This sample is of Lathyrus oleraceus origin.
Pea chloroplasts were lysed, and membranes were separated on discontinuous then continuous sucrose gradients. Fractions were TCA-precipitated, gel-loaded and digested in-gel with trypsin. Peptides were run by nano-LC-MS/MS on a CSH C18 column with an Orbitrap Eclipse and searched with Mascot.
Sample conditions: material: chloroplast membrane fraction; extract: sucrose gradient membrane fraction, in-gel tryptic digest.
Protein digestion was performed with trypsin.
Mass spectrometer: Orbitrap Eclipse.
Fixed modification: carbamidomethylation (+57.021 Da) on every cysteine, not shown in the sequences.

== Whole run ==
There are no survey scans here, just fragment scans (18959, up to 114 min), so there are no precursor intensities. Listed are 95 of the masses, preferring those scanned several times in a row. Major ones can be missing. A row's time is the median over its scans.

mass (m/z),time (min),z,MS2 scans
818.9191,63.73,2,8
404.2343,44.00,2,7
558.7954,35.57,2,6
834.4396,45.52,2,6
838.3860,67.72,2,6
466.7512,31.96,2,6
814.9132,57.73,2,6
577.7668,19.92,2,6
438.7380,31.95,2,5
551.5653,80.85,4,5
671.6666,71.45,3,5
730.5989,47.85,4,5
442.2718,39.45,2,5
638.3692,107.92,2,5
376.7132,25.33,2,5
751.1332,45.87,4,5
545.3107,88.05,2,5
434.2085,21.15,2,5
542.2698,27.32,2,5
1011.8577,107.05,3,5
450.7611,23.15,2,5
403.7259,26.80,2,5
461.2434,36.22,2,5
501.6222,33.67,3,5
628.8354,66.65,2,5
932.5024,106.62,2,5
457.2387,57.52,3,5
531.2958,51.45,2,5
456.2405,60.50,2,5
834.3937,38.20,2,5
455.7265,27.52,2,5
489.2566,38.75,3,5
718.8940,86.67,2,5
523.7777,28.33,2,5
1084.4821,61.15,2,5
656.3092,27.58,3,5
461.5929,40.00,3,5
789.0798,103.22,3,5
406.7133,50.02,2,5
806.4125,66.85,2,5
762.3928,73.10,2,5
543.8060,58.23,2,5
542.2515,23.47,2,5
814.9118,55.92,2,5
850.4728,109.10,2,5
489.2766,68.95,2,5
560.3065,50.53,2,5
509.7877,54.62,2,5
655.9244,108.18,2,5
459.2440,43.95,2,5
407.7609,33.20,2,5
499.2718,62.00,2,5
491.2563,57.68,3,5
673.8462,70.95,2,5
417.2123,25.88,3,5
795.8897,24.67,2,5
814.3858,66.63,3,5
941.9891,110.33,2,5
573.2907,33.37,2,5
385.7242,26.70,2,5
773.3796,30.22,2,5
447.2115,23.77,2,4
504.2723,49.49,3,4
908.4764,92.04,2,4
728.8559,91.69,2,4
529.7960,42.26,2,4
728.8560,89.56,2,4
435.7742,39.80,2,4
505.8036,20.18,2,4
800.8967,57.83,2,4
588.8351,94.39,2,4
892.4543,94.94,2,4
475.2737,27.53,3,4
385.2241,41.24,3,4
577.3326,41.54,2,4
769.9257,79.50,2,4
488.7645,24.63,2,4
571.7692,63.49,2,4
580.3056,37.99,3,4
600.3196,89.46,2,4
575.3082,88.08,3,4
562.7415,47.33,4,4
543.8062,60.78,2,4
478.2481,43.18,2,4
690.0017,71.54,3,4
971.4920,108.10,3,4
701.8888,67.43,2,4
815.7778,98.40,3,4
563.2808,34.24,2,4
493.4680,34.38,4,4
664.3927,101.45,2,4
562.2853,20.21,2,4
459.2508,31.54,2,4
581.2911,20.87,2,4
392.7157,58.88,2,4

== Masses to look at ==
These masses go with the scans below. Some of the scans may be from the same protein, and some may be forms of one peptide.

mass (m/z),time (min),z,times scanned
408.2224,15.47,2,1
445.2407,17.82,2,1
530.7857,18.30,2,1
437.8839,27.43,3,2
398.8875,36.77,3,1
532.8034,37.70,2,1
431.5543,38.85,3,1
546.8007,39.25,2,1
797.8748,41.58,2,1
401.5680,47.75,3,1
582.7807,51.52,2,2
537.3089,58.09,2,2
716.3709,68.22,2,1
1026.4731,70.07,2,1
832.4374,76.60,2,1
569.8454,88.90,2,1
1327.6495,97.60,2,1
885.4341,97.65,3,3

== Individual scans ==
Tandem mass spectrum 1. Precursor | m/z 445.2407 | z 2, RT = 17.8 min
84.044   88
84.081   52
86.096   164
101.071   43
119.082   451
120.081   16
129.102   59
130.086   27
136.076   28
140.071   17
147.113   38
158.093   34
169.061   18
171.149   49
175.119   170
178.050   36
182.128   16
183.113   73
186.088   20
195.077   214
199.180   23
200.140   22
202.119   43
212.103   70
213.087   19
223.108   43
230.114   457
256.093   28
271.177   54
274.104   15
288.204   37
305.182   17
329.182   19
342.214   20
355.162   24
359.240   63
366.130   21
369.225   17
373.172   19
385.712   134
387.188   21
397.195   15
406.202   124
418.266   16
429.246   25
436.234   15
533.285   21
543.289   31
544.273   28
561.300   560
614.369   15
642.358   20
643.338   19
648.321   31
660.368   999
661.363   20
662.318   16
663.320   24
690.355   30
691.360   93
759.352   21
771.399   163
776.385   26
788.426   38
Candidates, best first:
1) TQVDSALR: 0.99
Protein: Uncharacterized protein (KIW84_058005, A0A9D4X4T1)
Peak annotations: y1 +R at 175.119, y2 +L at 288.204, y3 +A at 359.240, y5 +DS at 561.300, y6 +V at 660.368, y7 +Q at 788.426, b2 +TQ at 230.114, b3 +V at 329.182, y1-NH3 at 158.093, y2-NH3 at 271.177, y3-NH3 at 342.214, y4-NH3 at 429.246, y5-H2O at 543.289, y5-NH3 at 544.273, y6-H2O at 642.358, y6-NH3 at 643.338, y7-NH3 at 771.399, y7-H2O(2+) at 385.712, b2-H2O at 212.103, b2-NH3 at 213.087, a2 at 202.119, precursor-H2O(2+) at 436.234, int(DSA-H2O) at 256.093, int(DSA) at 274.104, int(VDSA) at 373.172, int(DSAL) at 387.188, Imm-Q-NH3 at 84.044, Imm-L/I at 86.096, Imm-Q at 101.071
Probably co-isolated: LQDDLGTK, charge 2, m/z 445.24; its peaks: y1 at 147.113, y3 at 305.182, y4 at 418.266, y6 at 648.321, y7 at 776.385

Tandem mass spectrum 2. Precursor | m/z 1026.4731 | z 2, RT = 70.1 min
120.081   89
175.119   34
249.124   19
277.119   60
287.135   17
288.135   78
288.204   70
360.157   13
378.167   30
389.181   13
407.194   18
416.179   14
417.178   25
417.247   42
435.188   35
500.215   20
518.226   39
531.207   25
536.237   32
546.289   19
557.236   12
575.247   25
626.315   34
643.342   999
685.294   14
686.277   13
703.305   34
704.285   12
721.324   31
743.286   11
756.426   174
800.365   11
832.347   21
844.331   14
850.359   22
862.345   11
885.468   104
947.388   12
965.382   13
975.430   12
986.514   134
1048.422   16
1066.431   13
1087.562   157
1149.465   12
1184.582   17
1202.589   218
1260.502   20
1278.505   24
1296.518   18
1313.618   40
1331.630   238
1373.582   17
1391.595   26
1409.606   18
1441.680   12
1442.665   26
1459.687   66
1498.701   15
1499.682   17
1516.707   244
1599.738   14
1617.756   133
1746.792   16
Candidates, best first:
1) GTFETGQEDTTEIPEELR: 0.99
Protein: Inactive ATP-dependent zinc metalloprotease FTSHI 4 (KIW84_051984, A0A9D4WMH4)
Peak annotations: y1 +R at 175.119, y2 +L at 288.204, y3 +E at 417.247, y4 +E at 546.289, y5 +P at 643.342, y6 +I at 756.426, y7 +E at 885.468, y8 +T at 986.514, y9 +T at 1087.562, y10 +D at 1202.589, y11 +E at 1331.630, y12 +Q at 1459.687, y13 +G at 1516.707, y14 +T at 1617.756, y15 +E at 1746.792, b4 at 435.188, b5 +T at 536.237, b7 +GQ at 721.324, b8 +E at 850.359, b9 +D at 965.382, b10 +T at 1066.431, b12 +TE at 1296.518, b13 +I at 1409.606, y5-NH3 at 626.315, y10-H2O at 1184.582, y11-H2O at 1313.618, y12-H2O at 1441.680, y12-NH3 at 1442.665, y13-H2O at 1498.701, y13-NH3 at 1499.682, y14-H2O at 1599.738, y14-H2O(2+) at 800.365, b3-H2O at 288.135, b4-H2O at 417.178, b5-H2O at 518.226, b6-H2O at 575.247, b7-H2O at 703.305, b7-NH3 at 704.285, b8-H2O at 832.347, b9-H2O at 947.388, b10-H2O at 1048.422, b11-H2O at 1149.465, b12-H2O at 1278.505, b13-H2O at 1391.595, a4 at 407.194, int(TF) at 249.124, int(FE) at 277.119, int(TGQ) at 287.135, int(TFE-H2O) at 360.157, int(TFE) at 378.167, int(ETGQ) at 416.179, Imm-F at 120.081

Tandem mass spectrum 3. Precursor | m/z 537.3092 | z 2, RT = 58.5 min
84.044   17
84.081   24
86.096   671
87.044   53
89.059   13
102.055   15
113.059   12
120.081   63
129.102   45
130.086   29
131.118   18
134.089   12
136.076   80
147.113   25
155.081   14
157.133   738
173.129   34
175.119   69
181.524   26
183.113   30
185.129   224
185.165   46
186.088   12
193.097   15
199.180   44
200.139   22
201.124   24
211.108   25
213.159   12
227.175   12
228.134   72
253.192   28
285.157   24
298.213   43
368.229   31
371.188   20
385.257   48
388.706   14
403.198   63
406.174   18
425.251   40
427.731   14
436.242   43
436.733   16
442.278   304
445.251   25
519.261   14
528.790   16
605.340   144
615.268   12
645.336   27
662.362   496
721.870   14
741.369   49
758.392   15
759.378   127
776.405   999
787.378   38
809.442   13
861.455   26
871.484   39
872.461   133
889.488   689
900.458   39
Candidates, best first:
1) AIINGYGPLR: 0.99
Protein: Omega-6 fatty acid desaturase (KIW84_040250, A0A9D4X867)
Peak annotations: y1 +R at 175.119, y3 +PL at 385.257, y4 +G at 442.278, y5 +Y at 605.340, y6 +G at 662.362, y7 +N at 776.405, y7(2+) at 388.706, y8 +I at 889.488, y8(2+) at 445.251, b2 +AI at 185.129, b3 +I at 298.213, y3-NH3 at 368.229, y4-NH3 at 425.251, y6-NH3 at 645.336, y7-NH3 at 759.378, y8-NH3 at 872.461, y8-NH3(2+) at 436.733, a2 at 157.133, precursor-NH3(2+) at 528.790, int(GP) at 155.081, int(II-CO) at 199.180, int(IN-CO) at 200.139, int(II) at 227.175, int(IN) at 228.134, int(ING) at 285.157, Imm-L/I at 86.096, Imm-Y at 136.076

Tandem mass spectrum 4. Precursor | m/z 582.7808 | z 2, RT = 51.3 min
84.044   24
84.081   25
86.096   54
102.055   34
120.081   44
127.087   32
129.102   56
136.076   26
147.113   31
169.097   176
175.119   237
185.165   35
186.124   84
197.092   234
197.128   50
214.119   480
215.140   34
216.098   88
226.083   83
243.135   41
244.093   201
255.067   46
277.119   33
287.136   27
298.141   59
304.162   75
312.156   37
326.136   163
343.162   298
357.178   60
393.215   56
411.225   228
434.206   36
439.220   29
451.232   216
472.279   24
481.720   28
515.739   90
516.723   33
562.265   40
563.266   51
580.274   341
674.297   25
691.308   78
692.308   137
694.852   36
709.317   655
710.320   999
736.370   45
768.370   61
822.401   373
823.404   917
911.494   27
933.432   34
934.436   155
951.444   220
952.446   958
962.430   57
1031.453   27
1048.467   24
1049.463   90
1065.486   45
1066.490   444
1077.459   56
Candidates, best first:
1) VNELEEFER: 0.99
Protein: Inactive ATP-dependent zinc metalloprotease FTSHI 4 (KIW84_051984, A0A9D4WMH4)
Peak annotations: y1 +R at 175.119, y2 +E at 304.162, y3 +F at 451.232, y4 +E at 580.274, y5 +E at 709.317, y6 +L at 822.401, y7 +E at 951.444, y8 +N at 1065.486, b2 +VN at 214.119, b3 +E at 343.162, y2-NH3 at 287.136, y3-NH3 at 434.206, y4-H2O at 562.265, y5-H2O at 691.308, y7-H2O at 933.432, y8-NH3 at 1048.467, b2-NH3 at 197.092, b3-NH3 at 326.136, b4-NH3 at 439.220, a2 at 186.124, int(NEL) at 357.178, Imm-E-H2O at 84.044, Imm-L/I at 86.096, Imm-E at 102.055, Imm-F at 120.081

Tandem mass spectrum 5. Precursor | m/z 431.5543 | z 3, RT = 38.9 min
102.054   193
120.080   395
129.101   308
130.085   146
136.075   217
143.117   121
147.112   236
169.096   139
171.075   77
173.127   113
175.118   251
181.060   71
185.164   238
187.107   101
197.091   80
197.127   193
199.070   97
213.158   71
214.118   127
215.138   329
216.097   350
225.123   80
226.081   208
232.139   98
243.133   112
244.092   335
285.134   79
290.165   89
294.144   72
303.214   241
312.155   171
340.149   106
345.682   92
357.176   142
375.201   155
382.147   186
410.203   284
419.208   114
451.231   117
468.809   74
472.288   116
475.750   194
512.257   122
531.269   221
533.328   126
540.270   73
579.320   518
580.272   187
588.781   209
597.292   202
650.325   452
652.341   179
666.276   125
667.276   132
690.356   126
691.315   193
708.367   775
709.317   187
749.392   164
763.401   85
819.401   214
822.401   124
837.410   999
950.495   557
Against scan 4, the neutral mass is about 128.09 Da heavier. Shared peaks include that scan's b2. Shifted by that mass: scan 4's y1 to 303.214 (y2 here), y3 to 579.320 (y4 here), y4 to 708.367 (y5 here), y5 to 837.410 (y6 here), y6 to 950.495 (y7 here).
Candidates, best first:
1) VNELEEFERK: 0.99
Protein: Inactive ATP-dependent zinc metalloprotease FTSHI 4 (KIW84_051984, A0A9D4WMH4)
Peak annotations: y1 +K at 147.112, y2 +R at 303.214, y4 +FE at 579.320, y4(2+) at 290.165, y5 +E at 708.367, y6 +E at 837.410, y6(2+) at 419.208, y7 +L at 950.495, y7(2+) at 475.750, y8(2+) +E at 540.270, y9(2+) +N at 597.292, b2 +VN at 214.118, y1-H2O at 129.101, y1-NH3 at 130.085, y5-H2O at 690.356, y5-H2O(2+) at 345.682, y6-H2O at 819.401, y6-H2O(2+) at 410.203, y8-H2O(2+) at 531.269, y9-NH3(2+) at 588.781, b2-NH3 at 197.091, int(EL-CO) at 215.138, int(NE-CO) at 216.097, int(EL-H2O) at 225.123, int(NE-H2O) at 226.081, int(EL) at 243.133, int(NE) at 244.092, int(NEL) at 357.176, Imm-E at 102.054, Imm-F at 120.080

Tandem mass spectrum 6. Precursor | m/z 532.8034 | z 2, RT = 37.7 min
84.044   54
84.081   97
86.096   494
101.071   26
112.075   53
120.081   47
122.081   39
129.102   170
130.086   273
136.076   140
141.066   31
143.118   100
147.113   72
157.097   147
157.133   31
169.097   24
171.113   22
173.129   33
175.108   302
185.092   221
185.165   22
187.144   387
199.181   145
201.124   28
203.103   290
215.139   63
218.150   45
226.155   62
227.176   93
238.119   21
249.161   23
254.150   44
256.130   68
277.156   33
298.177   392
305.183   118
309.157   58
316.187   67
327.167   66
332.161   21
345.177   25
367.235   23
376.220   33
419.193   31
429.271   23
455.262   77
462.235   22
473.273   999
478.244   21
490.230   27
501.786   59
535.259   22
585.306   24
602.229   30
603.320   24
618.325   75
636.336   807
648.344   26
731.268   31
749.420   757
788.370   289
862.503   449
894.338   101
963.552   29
Candidates, best first:
1) TTILYPASAK: 0.99
Protein: Uroporphyrinogen-III synthase (KIW84_051512, A0A9D4WML3)
Peak annotations: y1 +K at 147.113, y2 +A at 218.150, y3 +S at 305.183, y4 +A at 376.220, y5 +P at 473.273, y6 +Y at 636.336, y7 +L at 749.420, y8 +I at 862.503, y9 +T at 963.552, b2 +TT at 203.103, b3 +I at 316.187, b4 +L at 429.271, y1-H2O at 129.102, y1-NH3 at 130.086, y2-NH3 at 201.124, y5-H2O at 455.262, y6-H2O at 618.325, b2-H2O at 185.092, b3-H2O at 298.177, a2 at 175.108, int(PA) at 169.097, int(TI-CO) at 187.144, int(IL-CO) at 199.181, int(TI) at 215.139, int(IL) at 227.176, int(PAS-H2O) at 238.119, int(LY-CO) at 249.161, int(PAS) at 256.130, int(LY) at 277.156, int(PASA) at 327.167, int(YPA) at 332.161, int(YPAS) at 419.193, Imm-K-NH3 at 84.081, Imm-L/I at 86.096, Imm-Y at 136.076

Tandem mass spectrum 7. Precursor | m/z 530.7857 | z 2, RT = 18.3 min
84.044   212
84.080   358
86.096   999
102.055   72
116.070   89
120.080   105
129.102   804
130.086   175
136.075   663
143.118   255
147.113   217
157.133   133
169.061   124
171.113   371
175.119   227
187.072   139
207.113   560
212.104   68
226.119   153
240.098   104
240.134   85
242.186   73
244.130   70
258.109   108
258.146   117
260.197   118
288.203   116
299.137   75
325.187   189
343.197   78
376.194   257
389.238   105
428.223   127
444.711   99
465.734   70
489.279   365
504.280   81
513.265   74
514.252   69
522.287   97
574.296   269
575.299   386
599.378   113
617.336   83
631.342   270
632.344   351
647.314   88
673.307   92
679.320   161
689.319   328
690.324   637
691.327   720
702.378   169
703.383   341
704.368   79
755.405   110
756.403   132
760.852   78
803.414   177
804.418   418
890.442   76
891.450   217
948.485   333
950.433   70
Candidates, best first:
1) LGSTAGANEIK: 0.99
Protein: non-specific serine/threonine protein kinase (KIW84_043319, A0A9D4XEW3)
Peak annotations: y1 +K at 147.113, y2 +I at 260.197, y3 +E at 389.238, y6 +GAN at 631.342, y7 +A at 702.378, y8 +T at 803.414, b2 +LG at 171.113, b3 +S at 258.146, y1-H2O at 129.102, y1-NH3 at 130.086, y2-H2O at 242.186, y10-NH3(2+) at 465.734, b3-H2O at 240.134, a2 at 143.118, Imm-E-H2O at 84.044, Imm-K-NH3 at 84.080, Imm-L/I at 86.096, Imm-E at 102.055

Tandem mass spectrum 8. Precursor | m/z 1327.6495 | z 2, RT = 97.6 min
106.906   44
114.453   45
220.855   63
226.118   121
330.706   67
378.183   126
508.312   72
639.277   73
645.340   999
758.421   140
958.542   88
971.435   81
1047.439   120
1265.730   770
Candidates, best first:
1) NGGNPQAFNATDSDPPLSLLPGLCAK: 0.90
Protein: Protein TRIGALACTOSYLDIACYLGLYCEROL 4, chloroplastic (KIW84_046252, A0A9D5AVA2)
Peak annotations: y3 +CAK at 378.183, y6 +PGL at 645.340, y7 +L at 758.421, y9 +SL at 958.542, y12 +PPL at 1265.730, b10 at 971.435, int(PQ) at 226.118, int(PPLSL) at 508.312

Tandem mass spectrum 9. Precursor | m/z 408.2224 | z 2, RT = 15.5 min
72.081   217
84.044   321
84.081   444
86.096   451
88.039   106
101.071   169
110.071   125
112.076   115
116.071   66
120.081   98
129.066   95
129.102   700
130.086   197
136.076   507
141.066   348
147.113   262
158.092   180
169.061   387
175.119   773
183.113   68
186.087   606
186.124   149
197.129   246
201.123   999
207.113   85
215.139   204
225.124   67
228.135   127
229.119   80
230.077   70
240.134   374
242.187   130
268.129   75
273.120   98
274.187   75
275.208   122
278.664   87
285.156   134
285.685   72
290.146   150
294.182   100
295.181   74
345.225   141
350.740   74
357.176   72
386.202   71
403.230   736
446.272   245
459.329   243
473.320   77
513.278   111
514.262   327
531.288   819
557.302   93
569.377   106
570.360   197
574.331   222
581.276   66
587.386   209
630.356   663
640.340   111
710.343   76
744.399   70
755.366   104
Candidates, best first:
1) ANVQLDR: 0.99
Protein: Inactive ATP-dependent zinc metalloprotease FTSHI 4 (KIW84_051984, A0A9D4WMH4)
Peak annotations: y1 +R at 175.119, y2 +D at 290.146, y3 +L at 403.230, y4 +Q at 531.288, y5 +V at 630.356, y6 +N at 744.399, b2 +AN at 186.087, b3 +V at 285.156, y2-NH3 at 273.120, y3-NH3 at 386.202, y4-H2O at 513.278, y4-NH3 at 514.262, b2-NH3 at 169.061, b3-NH3 at 268.129, a2 at 158.092, int(LD-CO) at 201.123, int(VQ) at 228.135, int(LD) at 229.119, int(QLD) at 357.176, Imm-V at 72.081, Imm-Q-NH3 at 84.044, Imm-L/I at 86.096, Imm-D at 88.039, Imm-Q at 101.071

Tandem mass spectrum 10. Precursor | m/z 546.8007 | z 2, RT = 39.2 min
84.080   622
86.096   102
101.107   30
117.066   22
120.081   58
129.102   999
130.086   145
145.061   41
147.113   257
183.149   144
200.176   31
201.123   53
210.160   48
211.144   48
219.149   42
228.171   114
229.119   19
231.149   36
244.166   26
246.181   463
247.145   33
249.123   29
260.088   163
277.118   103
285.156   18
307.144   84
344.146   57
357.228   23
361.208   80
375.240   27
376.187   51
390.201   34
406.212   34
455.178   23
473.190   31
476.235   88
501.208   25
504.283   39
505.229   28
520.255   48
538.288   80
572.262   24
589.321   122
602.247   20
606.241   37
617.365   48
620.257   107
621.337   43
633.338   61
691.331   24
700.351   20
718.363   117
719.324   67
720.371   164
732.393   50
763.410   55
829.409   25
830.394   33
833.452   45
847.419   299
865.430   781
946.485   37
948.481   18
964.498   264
Candidates, best first:
1) KVFEIDDVK: 0.99
Protein: Omega-6 fatty acid desaturase (KIW84_040250, A0A9D4X867)
Peak annotations: y1 +K at 147.113, y2 +V at 246.181, y3 +D at 361.208, y4 +D at 476.235, y5 +I at 589.321, y6 +E at 718.363, y7 +F at 865.430, y8 +V at 964.498, b2 +KV at 228.171, b3 +F at 375.240, b4 +E at 504.283, b5 +I at 617.365, b6 +D at 732.393, b7 +D at 847.419, b8 +V at 946.485, y1-H2O at 129.102, y1-NH3 at 130.086, y6-H2O at 700.351, b2-H2O at 210.160, b2-NH3 at 211.144, b3-H2O at 357.228, b7-H2O at 829.409, b7-NH3 at 830.394, a1 at 101.107, a2 at 200.176, precursor-NH3(2+) at 538.288, int(ID-CO) at 201.123, int(VF-CO) at 219.149, int(ID) at 229.119, int(VF) at 247.145, int(FE-CO) at 249.123, int(FE) at 277.118, int(IDD) at 344.146, int(VFE) at 376.187, int(FEI) at 390.201, int(EIDD) at 473.190, int(FEID) at 505.229, Imm-K-NH3 at 84.080, Imm-L/I at 86.096, Imm-F at 120.081

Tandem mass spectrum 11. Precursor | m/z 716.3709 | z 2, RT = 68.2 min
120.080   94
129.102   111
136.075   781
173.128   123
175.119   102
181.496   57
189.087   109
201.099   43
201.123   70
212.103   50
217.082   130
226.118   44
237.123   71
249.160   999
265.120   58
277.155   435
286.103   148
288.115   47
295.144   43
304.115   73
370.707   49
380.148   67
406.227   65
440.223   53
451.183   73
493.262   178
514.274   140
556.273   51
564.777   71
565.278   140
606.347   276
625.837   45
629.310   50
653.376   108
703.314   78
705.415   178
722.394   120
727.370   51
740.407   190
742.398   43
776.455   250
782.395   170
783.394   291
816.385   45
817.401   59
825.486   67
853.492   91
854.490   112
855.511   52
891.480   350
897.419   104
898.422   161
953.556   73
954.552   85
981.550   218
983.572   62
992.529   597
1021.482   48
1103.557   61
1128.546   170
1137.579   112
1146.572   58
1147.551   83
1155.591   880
Candidates, best first:
1) YLYTDAVLSSATK: 0.99
Protein: Uncharacterized protein (KIW84_058005, A0A9D4X4T1)
Peak annotations: y4 at 406.227, y5 +S at 493.262, y6 +L at 606.347, y7 +V at 705.415, y8 +A at 776.455, y9 +D at 891.480, y10 +T at 992.529, y11 +Y at 1155.591, b2 +YL at 277.155, b3 +Y at 440.223, y1-H2O at 129.102, y11-H2O at 1137.579, y12-H2O(2+) at 625.837, a2 at 249.160, int(LS-CO) at 173.128, int(LS) at 201.123, int(YT-CO) at 237.123, int(YT) at 265.120, int(YTD) at 380.148, int(YTDA) at 451.183, Imm-Y at 136.075
Probably co-isolated: SESIFVDKNLIDGPNPNQR, charge 3, m/z 715.03; its peaks: y1 at 175.119, b2 at 217.082, b3 at 304.115, y4 at 514.274, y7 at 782.395, y8 at 897.419

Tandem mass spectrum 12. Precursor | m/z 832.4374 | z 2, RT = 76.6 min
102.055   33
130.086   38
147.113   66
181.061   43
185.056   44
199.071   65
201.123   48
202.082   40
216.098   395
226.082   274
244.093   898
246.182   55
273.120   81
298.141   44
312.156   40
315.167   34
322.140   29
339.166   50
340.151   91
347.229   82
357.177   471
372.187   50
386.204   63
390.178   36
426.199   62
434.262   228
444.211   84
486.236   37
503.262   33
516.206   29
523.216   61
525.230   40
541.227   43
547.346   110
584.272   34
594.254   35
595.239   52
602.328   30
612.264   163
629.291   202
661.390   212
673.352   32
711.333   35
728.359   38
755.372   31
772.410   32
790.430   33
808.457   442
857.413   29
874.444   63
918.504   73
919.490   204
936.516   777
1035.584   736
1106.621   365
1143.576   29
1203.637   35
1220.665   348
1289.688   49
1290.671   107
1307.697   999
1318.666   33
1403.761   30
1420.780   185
Candidates, best first:
1) NEISNAVQFNLSTVK: 0.99
Protein: Protein TRIGALACTOSYLDIACYLGLYCEROL 4, chloroplastic (KIW84_046252, A0A9D5AVA2)
Peak annotations: y1 +K at 147.113, y2 +V at 246.182, y3 +T at 347.229, y4 +S at 434.262, y5 +L at 547.346, y6 +N at 661.390, y7 +F at 808.457, y8 +Q at 936.516, y9 +V at 1035.584, y10 +A at 1106.621, y11 +N at 1220.665, y12 +S at 1307.697, y13 +I at 1420.780, b2 +NE at 244.093, b3 +I at 357.177, b4 +S at 444.211, b6 +NA at 629.291, b7 +V at 728.359, y1-NH3 at 130.086, y8-H2O at 918.504, y8-NH3 at 919.490, y11-NH3 at 1203.637, y11-NH3(2+) at 602.328, y12-H2O at 1289.688, y12-NH3 at 1290.671, y13-NH3 at 1403.761, b2-H2O at 226.082, b3-H2O at 339.166, b3-NH3 at 340.151, b4-H2O at 426.199, b5-NH3 at 541.227, b6-NH3 at 612.264, b7-NH3 at 711.333, a2 at 216.098, int(IS) at 201.123, int(SN) at 202.082, int(SNA) at 273.120, int(ISN) at 315.167, int(SNAV) at 372.187, int(ISNA) at 386.204, int(QFN) at 390.178, int(QFNL) at 503.262, Imm-E at 102.055

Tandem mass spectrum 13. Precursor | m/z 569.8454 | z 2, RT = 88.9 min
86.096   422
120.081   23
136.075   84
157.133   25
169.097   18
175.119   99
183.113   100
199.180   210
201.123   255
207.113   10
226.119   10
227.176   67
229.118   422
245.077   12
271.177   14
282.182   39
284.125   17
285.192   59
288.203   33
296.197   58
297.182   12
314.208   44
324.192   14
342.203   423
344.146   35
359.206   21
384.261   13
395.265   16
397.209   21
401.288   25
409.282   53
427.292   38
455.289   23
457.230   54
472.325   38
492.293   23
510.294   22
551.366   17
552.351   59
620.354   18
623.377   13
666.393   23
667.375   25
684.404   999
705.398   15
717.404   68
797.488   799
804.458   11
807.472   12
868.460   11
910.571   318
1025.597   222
Candidates, best first:
1) LDIIDPALLR: 0.99
Protein: Inactive ATP-dependent zinc metalloprotease FTSHI 4 (KIW84_051984, A0A9D4WMH4)
Peak annotations: y1 +R at 175.119, y2 +L at 288.203, y3 +L at 401.288, y4 +A at 472.325, y5(2+) +P at 285.192, y6 +D at 684.404, y7 +I at 797.488, y8 +I at 910.571, y9 +D at 1025.597, b2 +LD at 229.118, b3 +I at 342.203, b4 +I at 455.289, y2-NH3 at 271.177, y3-NH3 at 384.261, y5-NH3 at 552.351, y6-H2O at 666.393, b3-H2O at 324.192, a2 at 201.123, a3 at 314.208, a4 at 427.292, int(PA) at 169.097, int(II-CO) at 199.180, int(II) at 227.176, int(PAL) at 282.182, int(DPA) at 284.125, int(PALL) at 395.265, int(IDPA) at 397.209, int(DIID) at 457.230, Imm-L/I at 86.096

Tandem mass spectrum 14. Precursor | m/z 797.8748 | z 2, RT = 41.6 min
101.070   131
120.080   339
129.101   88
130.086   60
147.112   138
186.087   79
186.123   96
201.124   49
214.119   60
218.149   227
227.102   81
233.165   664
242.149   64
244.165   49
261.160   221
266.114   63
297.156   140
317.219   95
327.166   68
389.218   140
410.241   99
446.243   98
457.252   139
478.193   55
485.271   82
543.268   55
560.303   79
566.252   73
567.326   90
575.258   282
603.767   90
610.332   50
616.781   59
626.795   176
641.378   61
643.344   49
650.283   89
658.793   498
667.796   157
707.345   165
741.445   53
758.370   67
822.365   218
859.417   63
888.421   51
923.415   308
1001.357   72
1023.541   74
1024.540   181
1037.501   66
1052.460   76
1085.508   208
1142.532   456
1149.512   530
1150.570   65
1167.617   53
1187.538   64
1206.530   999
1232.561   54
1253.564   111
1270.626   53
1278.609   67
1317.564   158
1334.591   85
Candidates, best first:
1) FLQGPETDM[Oxidation]NEVAK: 0.99
Protein: non-specific serine/threonine protein kinase (KIW84_043319, A0A9D4XEW3)
Peak annotations: y1 +K at 147.112, y2 +A at 218.149, y3 +V at 317.219, y5 +NE at 560.303, y6 +M[Oxidation] at 707.345, y7 +D at 822.365, y8 +T at 923.415, y9 +E at 1052.460, y10 +P at 1149.512, y10(2+) at 575.258, y11 +G at 1206.530, y11(2+) at 603.767, y12 +Q at 1334.591, y12(2+) at 667.796, b2 +FL at 261.160, b3 +Q at 389.218, b4 +G at 446.243, y1-H2O at 129.101, y1-NH3 at 130.086, y2-NH3 at 201.124, y6-CH4SO at 643.344, y7-CH4SO at 758.370, y8-CH4SO at 859.417, y10-CH4SO at 1085.508, y10-H2O(2+) at 566.252, y11-CH4SO at 1142.532, y12-NH3 at 1317.564, y12-H2O(2+) at 658.793, a2 at 233.165, int(QG) at 186.087, int(PE) at 227.102, int(LQ) at 242.149, Imm-Q at 101.070, Imm-F at 120.080

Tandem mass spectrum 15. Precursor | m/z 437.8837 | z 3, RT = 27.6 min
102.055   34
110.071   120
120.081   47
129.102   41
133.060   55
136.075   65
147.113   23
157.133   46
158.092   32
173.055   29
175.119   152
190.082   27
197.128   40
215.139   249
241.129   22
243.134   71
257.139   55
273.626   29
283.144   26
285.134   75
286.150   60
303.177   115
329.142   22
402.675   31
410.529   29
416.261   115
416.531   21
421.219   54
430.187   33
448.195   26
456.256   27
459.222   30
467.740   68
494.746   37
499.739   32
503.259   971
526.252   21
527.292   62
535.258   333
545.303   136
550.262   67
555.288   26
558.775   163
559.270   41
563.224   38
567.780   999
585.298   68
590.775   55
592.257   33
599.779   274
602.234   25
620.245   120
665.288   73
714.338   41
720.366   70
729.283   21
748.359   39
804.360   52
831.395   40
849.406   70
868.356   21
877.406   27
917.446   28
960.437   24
Candidates, best first:
1) LEALRDEYM[Oxidation]R: 0.99
Protein: Inactive ATP-dependent zinc metalloprotease FTSHI 4 (KIW84_051984, A0A9D4WMH4)
Peak annotations: y1 +R at 175.119, y5 at 729.283, y7(2+) +LR at 499.739, y8(2+) +A at 535.258, y9(2+) +E at 599.779, b2 +LE at 243.134, y1-NH3 at 158.092, y3-CH4SO at 421.219, y4-CH4SO at 550.262, y5-CH4SO at 665.288, y6-NH3 at 868.356, y7-CH4SO(2+) at 467.740, y8-CH4SO(2+) at 503.259, y8-H2O(2+) at 526.252, y9-CH4SO(2+) at 567.780, y9-H2O(2+) at 590.775, a2 at 215.139, int(ALRD) at 456.256, Imm-E at 102.055, Imm-Y at 136.075
Probably co-isolated: HFYDGM[Oxidation]EIQR, charge 3, m/z 437.86; its peaks: b2 at 285.134, y2 at 303.177, y3 at 416.261, b3 at 448.195, y4 at 545.303, b4 at 563.224, b5 at 620.245

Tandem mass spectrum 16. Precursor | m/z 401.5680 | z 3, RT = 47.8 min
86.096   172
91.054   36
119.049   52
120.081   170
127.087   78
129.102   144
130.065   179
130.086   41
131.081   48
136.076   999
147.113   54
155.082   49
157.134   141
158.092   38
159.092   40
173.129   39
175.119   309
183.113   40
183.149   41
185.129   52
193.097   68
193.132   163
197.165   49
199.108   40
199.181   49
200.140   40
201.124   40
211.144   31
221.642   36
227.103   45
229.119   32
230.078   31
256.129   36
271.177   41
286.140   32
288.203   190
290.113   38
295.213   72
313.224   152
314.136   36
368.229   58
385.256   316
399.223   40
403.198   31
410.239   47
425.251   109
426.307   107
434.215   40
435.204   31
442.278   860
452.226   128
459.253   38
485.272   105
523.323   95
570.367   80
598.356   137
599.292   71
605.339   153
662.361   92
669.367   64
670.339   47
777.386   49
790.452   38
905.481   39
Relative to scan 3, the neutral mass is about 129.08 Da heavier. The peaks in common include that scan's y1, y3, y4, y5 and y6.
Candidates, best first:
1) KAIIN[Deamidated]GYGPLR: 0.98
Protein: Omega-6 fatty acid desaturase (KIW84_040250, A0A9D4X867)
Peak annotations: y1 +R at 175.119, y2 +L at 288.203, y3 +P at 385.256, y3(2+) at 193.132, y4 +G at 442.278, y4(2+) at 221.642, y5 +Y at 605.339, y6 +G at 662.361, y7 +N[Deamidated] at 777.386, b2 +KA at 200.140, b3 +I at 313.224, b4 +I at 426.307, b6 +N[Deamidated]G at 598.356, y1-NH3 at 158.092, y2-NH3 at 271.177, y3-NH3 at 368.229, y4-NH3 at 425.251, b2-NH3 at 183.113, b3-H2O at 295.213, b5-H2O at 523.323, int(GP-CO) at 127.087, int(GP) at 155.082, int(AI-CO) at 157.134, int(PL-CO) at 183.149, int(AI) at 185.129, int(IN[Deamidated]-CO) at 201.124, int(PL) at 211.144, int(IN[Deamidated]) at 229.119, int(IN[Deamidated]G) at 286.140, int(IIN[Deamidated]G) at 399.223, Imm-L/I at 86.096, Imm-Y at 136.076

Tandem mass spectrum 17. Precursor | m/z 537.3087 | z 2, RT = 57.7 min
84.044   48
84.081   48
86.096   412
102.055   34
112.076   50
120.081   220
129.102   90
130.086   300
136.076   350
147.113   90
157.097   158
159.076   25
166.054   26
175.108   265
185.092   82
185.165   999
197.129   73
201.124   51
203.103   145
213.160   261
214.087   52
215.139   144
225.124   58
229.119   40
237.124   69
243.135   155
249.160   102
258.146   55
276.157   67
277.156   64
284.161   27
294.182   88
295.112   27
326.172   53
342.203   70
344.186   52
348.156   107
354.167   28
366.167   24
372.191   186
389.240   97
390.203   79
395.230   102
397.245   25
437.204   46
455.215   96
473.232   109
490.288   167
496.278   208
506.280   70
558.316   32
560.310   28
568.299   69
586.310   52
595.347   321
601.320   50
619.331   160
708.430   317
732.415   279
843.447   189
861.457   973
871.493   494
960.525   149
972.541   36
Candidates, best first:
1) LVELETLEK: 0.99
Protein: Uncharacterized protein (KIW84_025246, A0A9D4YJ12)
Peak annotations: y1 +K at 147.113, y2 +E at 276.157, y3 +L at 389.240, y4 +T at 490.288, y5 +E at 619.331, y6 +L at 732.415, y7 +E at 861.457, y8 +V at 960.525, b2 +LV at 213.160, b3 +E at 342.203, y1-H2O at 129.102, y1-NH3 at 130.086, y2-H2O at 258.146, y5-H2O at 601.320, y7-H2O at 843.447, a2 at 185.165, int(TL-H2O) at 197.129, int(VE-CO) at 201.124, int(TL) at 215.139, int(EL-H2O) at 225.124, int(VE) at 229.119, int(EL) at 243.135, Imm-E-H2O at 84.044, Imm-K-NH3 at 84.081, Imm-L/I at 86.096, Imm-E at 102.055
Probably co-isolated: TTYLVTTFK, charge 2, m/z 537.30; its peaks: b2 at 203.103, y2 at 294.182, b3 at 366.167, y3 at 395.230, y4 at 496.278, y5 at 595.347, y6 at 708.430, y7 at 871.493, y8 at 972.541

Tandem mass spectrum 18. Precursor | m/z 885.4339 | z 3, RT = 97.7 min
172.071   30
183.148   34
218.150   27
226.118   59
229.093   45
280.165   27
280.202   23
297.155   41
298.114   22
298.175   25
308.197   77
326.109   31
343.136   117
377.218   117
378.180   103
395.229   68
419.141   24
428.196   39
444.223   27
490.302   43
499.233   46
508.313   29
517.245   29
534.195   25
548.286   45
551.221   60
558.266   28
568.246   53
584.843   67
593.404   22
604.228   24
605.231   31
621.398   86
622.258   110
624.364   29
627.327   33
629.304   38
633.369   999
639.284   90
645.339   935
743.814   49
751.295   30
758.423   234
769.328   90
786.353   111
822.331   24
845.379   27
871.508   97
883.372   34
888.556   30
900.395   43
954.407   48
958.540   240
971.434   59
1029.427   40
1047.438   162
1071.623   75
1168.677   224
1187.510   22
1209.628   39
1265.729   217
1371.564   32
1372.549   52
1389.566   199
The same neutral mass as scan 8, at another charge and at about the same time. Shared peaks include that scan's b10, y3, y6, y7, y9 and y12.
Candidates, best first:
1) NGGNPQAFNATDSDPPLSLLPGLCAK: 0.99
Protein: Protein TRIGALACTOSYLDIACYLGLYCEROL 4, chloroplastic (KIW84_046252, A0A9D5AVA2)
Peak annotations: y2 +AK at 218.150, y3 +C at 378.180, y5 +GL at 548.286, y6 +P at 645.339, y7 +L at 758.423, y8 +L at 871.508, y9 +S at 958.540, y10 +L at 1071.623, y11 +P at 1168.677, y11(2+) at 584.843, y12 +P at 1265.729, y12(2+) at 633.369, b2 +NG at 172.071, b3 +G at 229.093, b4 +N at 343.136, b6 +PQ at 568.246, b7 +A at 639.284, b8 +F at 786.353, b9 +N at 900.395, b10 +A at 971.434, b12 +TD at 1187.510, b14 +SD at 1389.566, y12-H2O(2+) at 624.364, b4-NH3 at 326.109, b6-NH3 at 551.221, b7-NH3 at 622.258, b8-NH3 at 769.328, b9-NH3 at 883.372, b10-NH3 at 954.407, b14-H2O at 1371.564, b14-NH3 at 1372.549, int(PQ) at 226.118, int(PLS-H2O) at 280.165, int(PQA) at 297.155, int(PLS) at 298.175, int(PPL) at 308.197, int(PPLS) at 395.229, int(TDSD) at 419.141, int(PGLC) at 428.196, int(PQAF) at 444.223, int(PGLCA) at 499.233, int(PPLSL) at 508.313, int(PQAFN) at 558.266, int(PPLSLL) at 621.398, int(PQAFNA) at 629.304

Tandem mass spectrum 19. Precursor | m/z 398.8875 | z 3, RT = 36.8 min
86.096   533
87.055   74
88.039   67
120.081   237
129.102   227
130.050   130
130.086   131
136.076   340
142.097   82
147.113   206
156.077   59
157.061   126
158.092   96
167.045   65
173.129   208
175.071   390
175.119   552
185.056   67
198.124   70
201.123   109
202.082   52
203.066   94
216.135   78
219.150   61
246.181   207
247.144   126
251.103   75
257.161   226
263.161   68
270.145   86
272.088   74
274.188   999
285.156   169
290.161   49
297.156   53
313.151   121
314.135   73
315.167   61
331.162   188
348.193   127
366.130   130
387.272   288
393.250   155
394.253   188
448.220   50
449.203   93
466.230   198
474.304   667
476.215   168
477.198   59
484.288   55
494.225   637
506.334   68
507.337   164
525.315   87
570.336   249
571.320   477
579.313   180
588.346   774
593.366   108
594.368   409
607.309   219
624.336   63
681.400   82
Candidates, best first:
1) KSDYINSIVR: 0.99
Protein: Inactive ATP-dependent zinc metalloprotease FTSHI 4 (KIW84_051984, A0A9D4WMH4)
Peak annotations: y1 +R at 175.119, y2 +V at 274.188, y3 +I at 387.272, y4 +S at 474.304, y5 +N at 588.346, b2 +KS at 216.135, b3 +D at 331.162, b4 +Y at 494.225, b5 +I at 607.309, y1-NH3 at 158.092, y2-NH3 at 257.161, y5-H2O at 570.336, y5-NH3 at 571.320, b2-H2O at 198.124, b3-H2O at 313.151, b3-NH3 at 314.135, b4-H2O at 476.215, b4-NH3 at 477.198, a4 at 466.230, a5 at 579.313, int(SI-CO) at 173.129, int(SD-CO) at 175.071, int(SD-H2O) at 185.056, int(SI) at 201.123, int(NS) at 202.082, int(SD) at 203.066, int(INS-H2O) at 297.156, int(INS) at 315.167, int(SDY) at 366.130, Imm-L/I at 86.096, Imm-N at 87.055, Imm-D at 88.039, Imm-Y at 136.076

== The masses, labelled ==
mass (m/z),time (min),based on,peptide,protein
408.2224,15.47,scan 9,ANVQLDR,Inactive ATP-dependent zinc metalloprotease FTSHI 4 (A0A9D4WMH4)
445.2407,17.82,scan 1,TQVDSALR,Uncharacterized protein (A0A9D4X4T1)
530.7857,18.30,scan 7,LGSTAGANEIK,non-specific serine/threonine protein kinase (A0A9D4XEW3)
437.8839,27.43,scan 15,LEALRDEYM[Oxidation]R,Inactive ATP-dependent zinc metalloprotease FTSHI 4 (A0A9D4WMH4)
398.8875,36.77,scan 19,KSDYINSIVR,Inactive ATP-dependent zinc metalloprotease FTSHI 4 (A0A9D4WMH4)
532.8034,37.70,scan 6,TTILYPASAK,Uroporphyrinogen-III synthase (A0A9D4WML3)
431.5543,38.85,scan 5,VNELEEFERK,Inactive ATP-dependent zinc metalloprotease FTSHI 4 (A0A9D4WMH4)
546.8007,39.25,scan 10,KVFEIDDVK,Omega-6 fatty acid desaturase (A0A9D4X867)
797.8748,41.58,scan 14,FLQGPETDM[Oxidation]NEVAK,non-specific serine/threonine protein kinase (A0A9D4XEW3)
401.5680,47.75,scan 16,KAIIN[Deamidated]GYGPLR,Omega-6 fatty acid desaturase (A0A9D4X867)
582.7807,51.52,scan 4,VNELEEFER,Inactive ATP-dependent zinc metalloprotease FTSHI 4 (A0A9D4WMH4)
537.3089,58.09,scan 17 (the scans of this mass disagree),LVELETLEK,Uncharacterized protein (A0A9D4YJ12)
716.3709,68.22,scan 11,YLYTDAVLSSATK,Uncharacterized protein (A0A9D4X4T1)
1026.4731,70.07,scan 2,GTFETGQEDTTEIPEELR,Inactive ATP-dependent zinc metalloprotease FTSHI 4 (A0A9D4WMH4)
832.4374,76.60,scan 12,NEISNAVQFNLSTVK,"Protein TRIGALACTOSYLDIACYLGLYCEROL 4, chloroplastic (A0A9D5AVA2)"
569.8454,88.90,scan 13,LDIIDPALLR,Inactive ATP-dependent zinc metalloprotease FTSHI 4 (A0A9D4WMH4)
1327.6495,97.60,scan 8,NGGNPQAFNATDSDPPLSLLPGLCAK,"Protein TRIGALACTOSYLDIACYLGLYCEROL 4, chloroplastic (A0A9D5AVA2)"
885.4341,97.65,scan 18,NGGNPQAFNATDSDPPLSLLPGLCAK,"Protein TRIGALACTOSYLDIACYLGLYCEROL 4, chloroplastic (A0A9D5AVA2)"

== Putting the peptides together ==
- Scans 1 and 11: 2 peptides of Uncharacterized protein (KIW84_058005, A0A9D4X4T1). These scans cover residues 76-83 and 107-119 of its 169 residues.
- Scans 2, 4, 5, 9, 13, 15 and 19: 7 peptides of Inactive ATP-dependent zinc metalloprotease FTSHI 4 (KIW84_051984, A0A9D4WMH4). These scans cover residues 86-102, 453-462, 551-568, 619-628 and 691-700 of its 842 residues.
- Scans 3, 10 and 16: 3 peptides of Omega-6 fatty acid desaturase (KIW84_040250, A0A9D4X867). These scans cover residues 215-223 and 337-347 of its 545 residues.
- Scans 7 and 14: 2 peptides of non-specific serine/threonine protein kinase (KIW84_043319, A0A9D4XEW3). These scans cover residues 160-173 and 865-875 of its 929 residues.
- Scans 8, 12 and 18: 2 peptides of Protein TRIGALACTOSYLDIACYLGLYCEROL 4, chloroplastic (KIW84_046252, A0A9D5AVA2). These scans cover residues 110-124 and 226-251 of its 467 residues.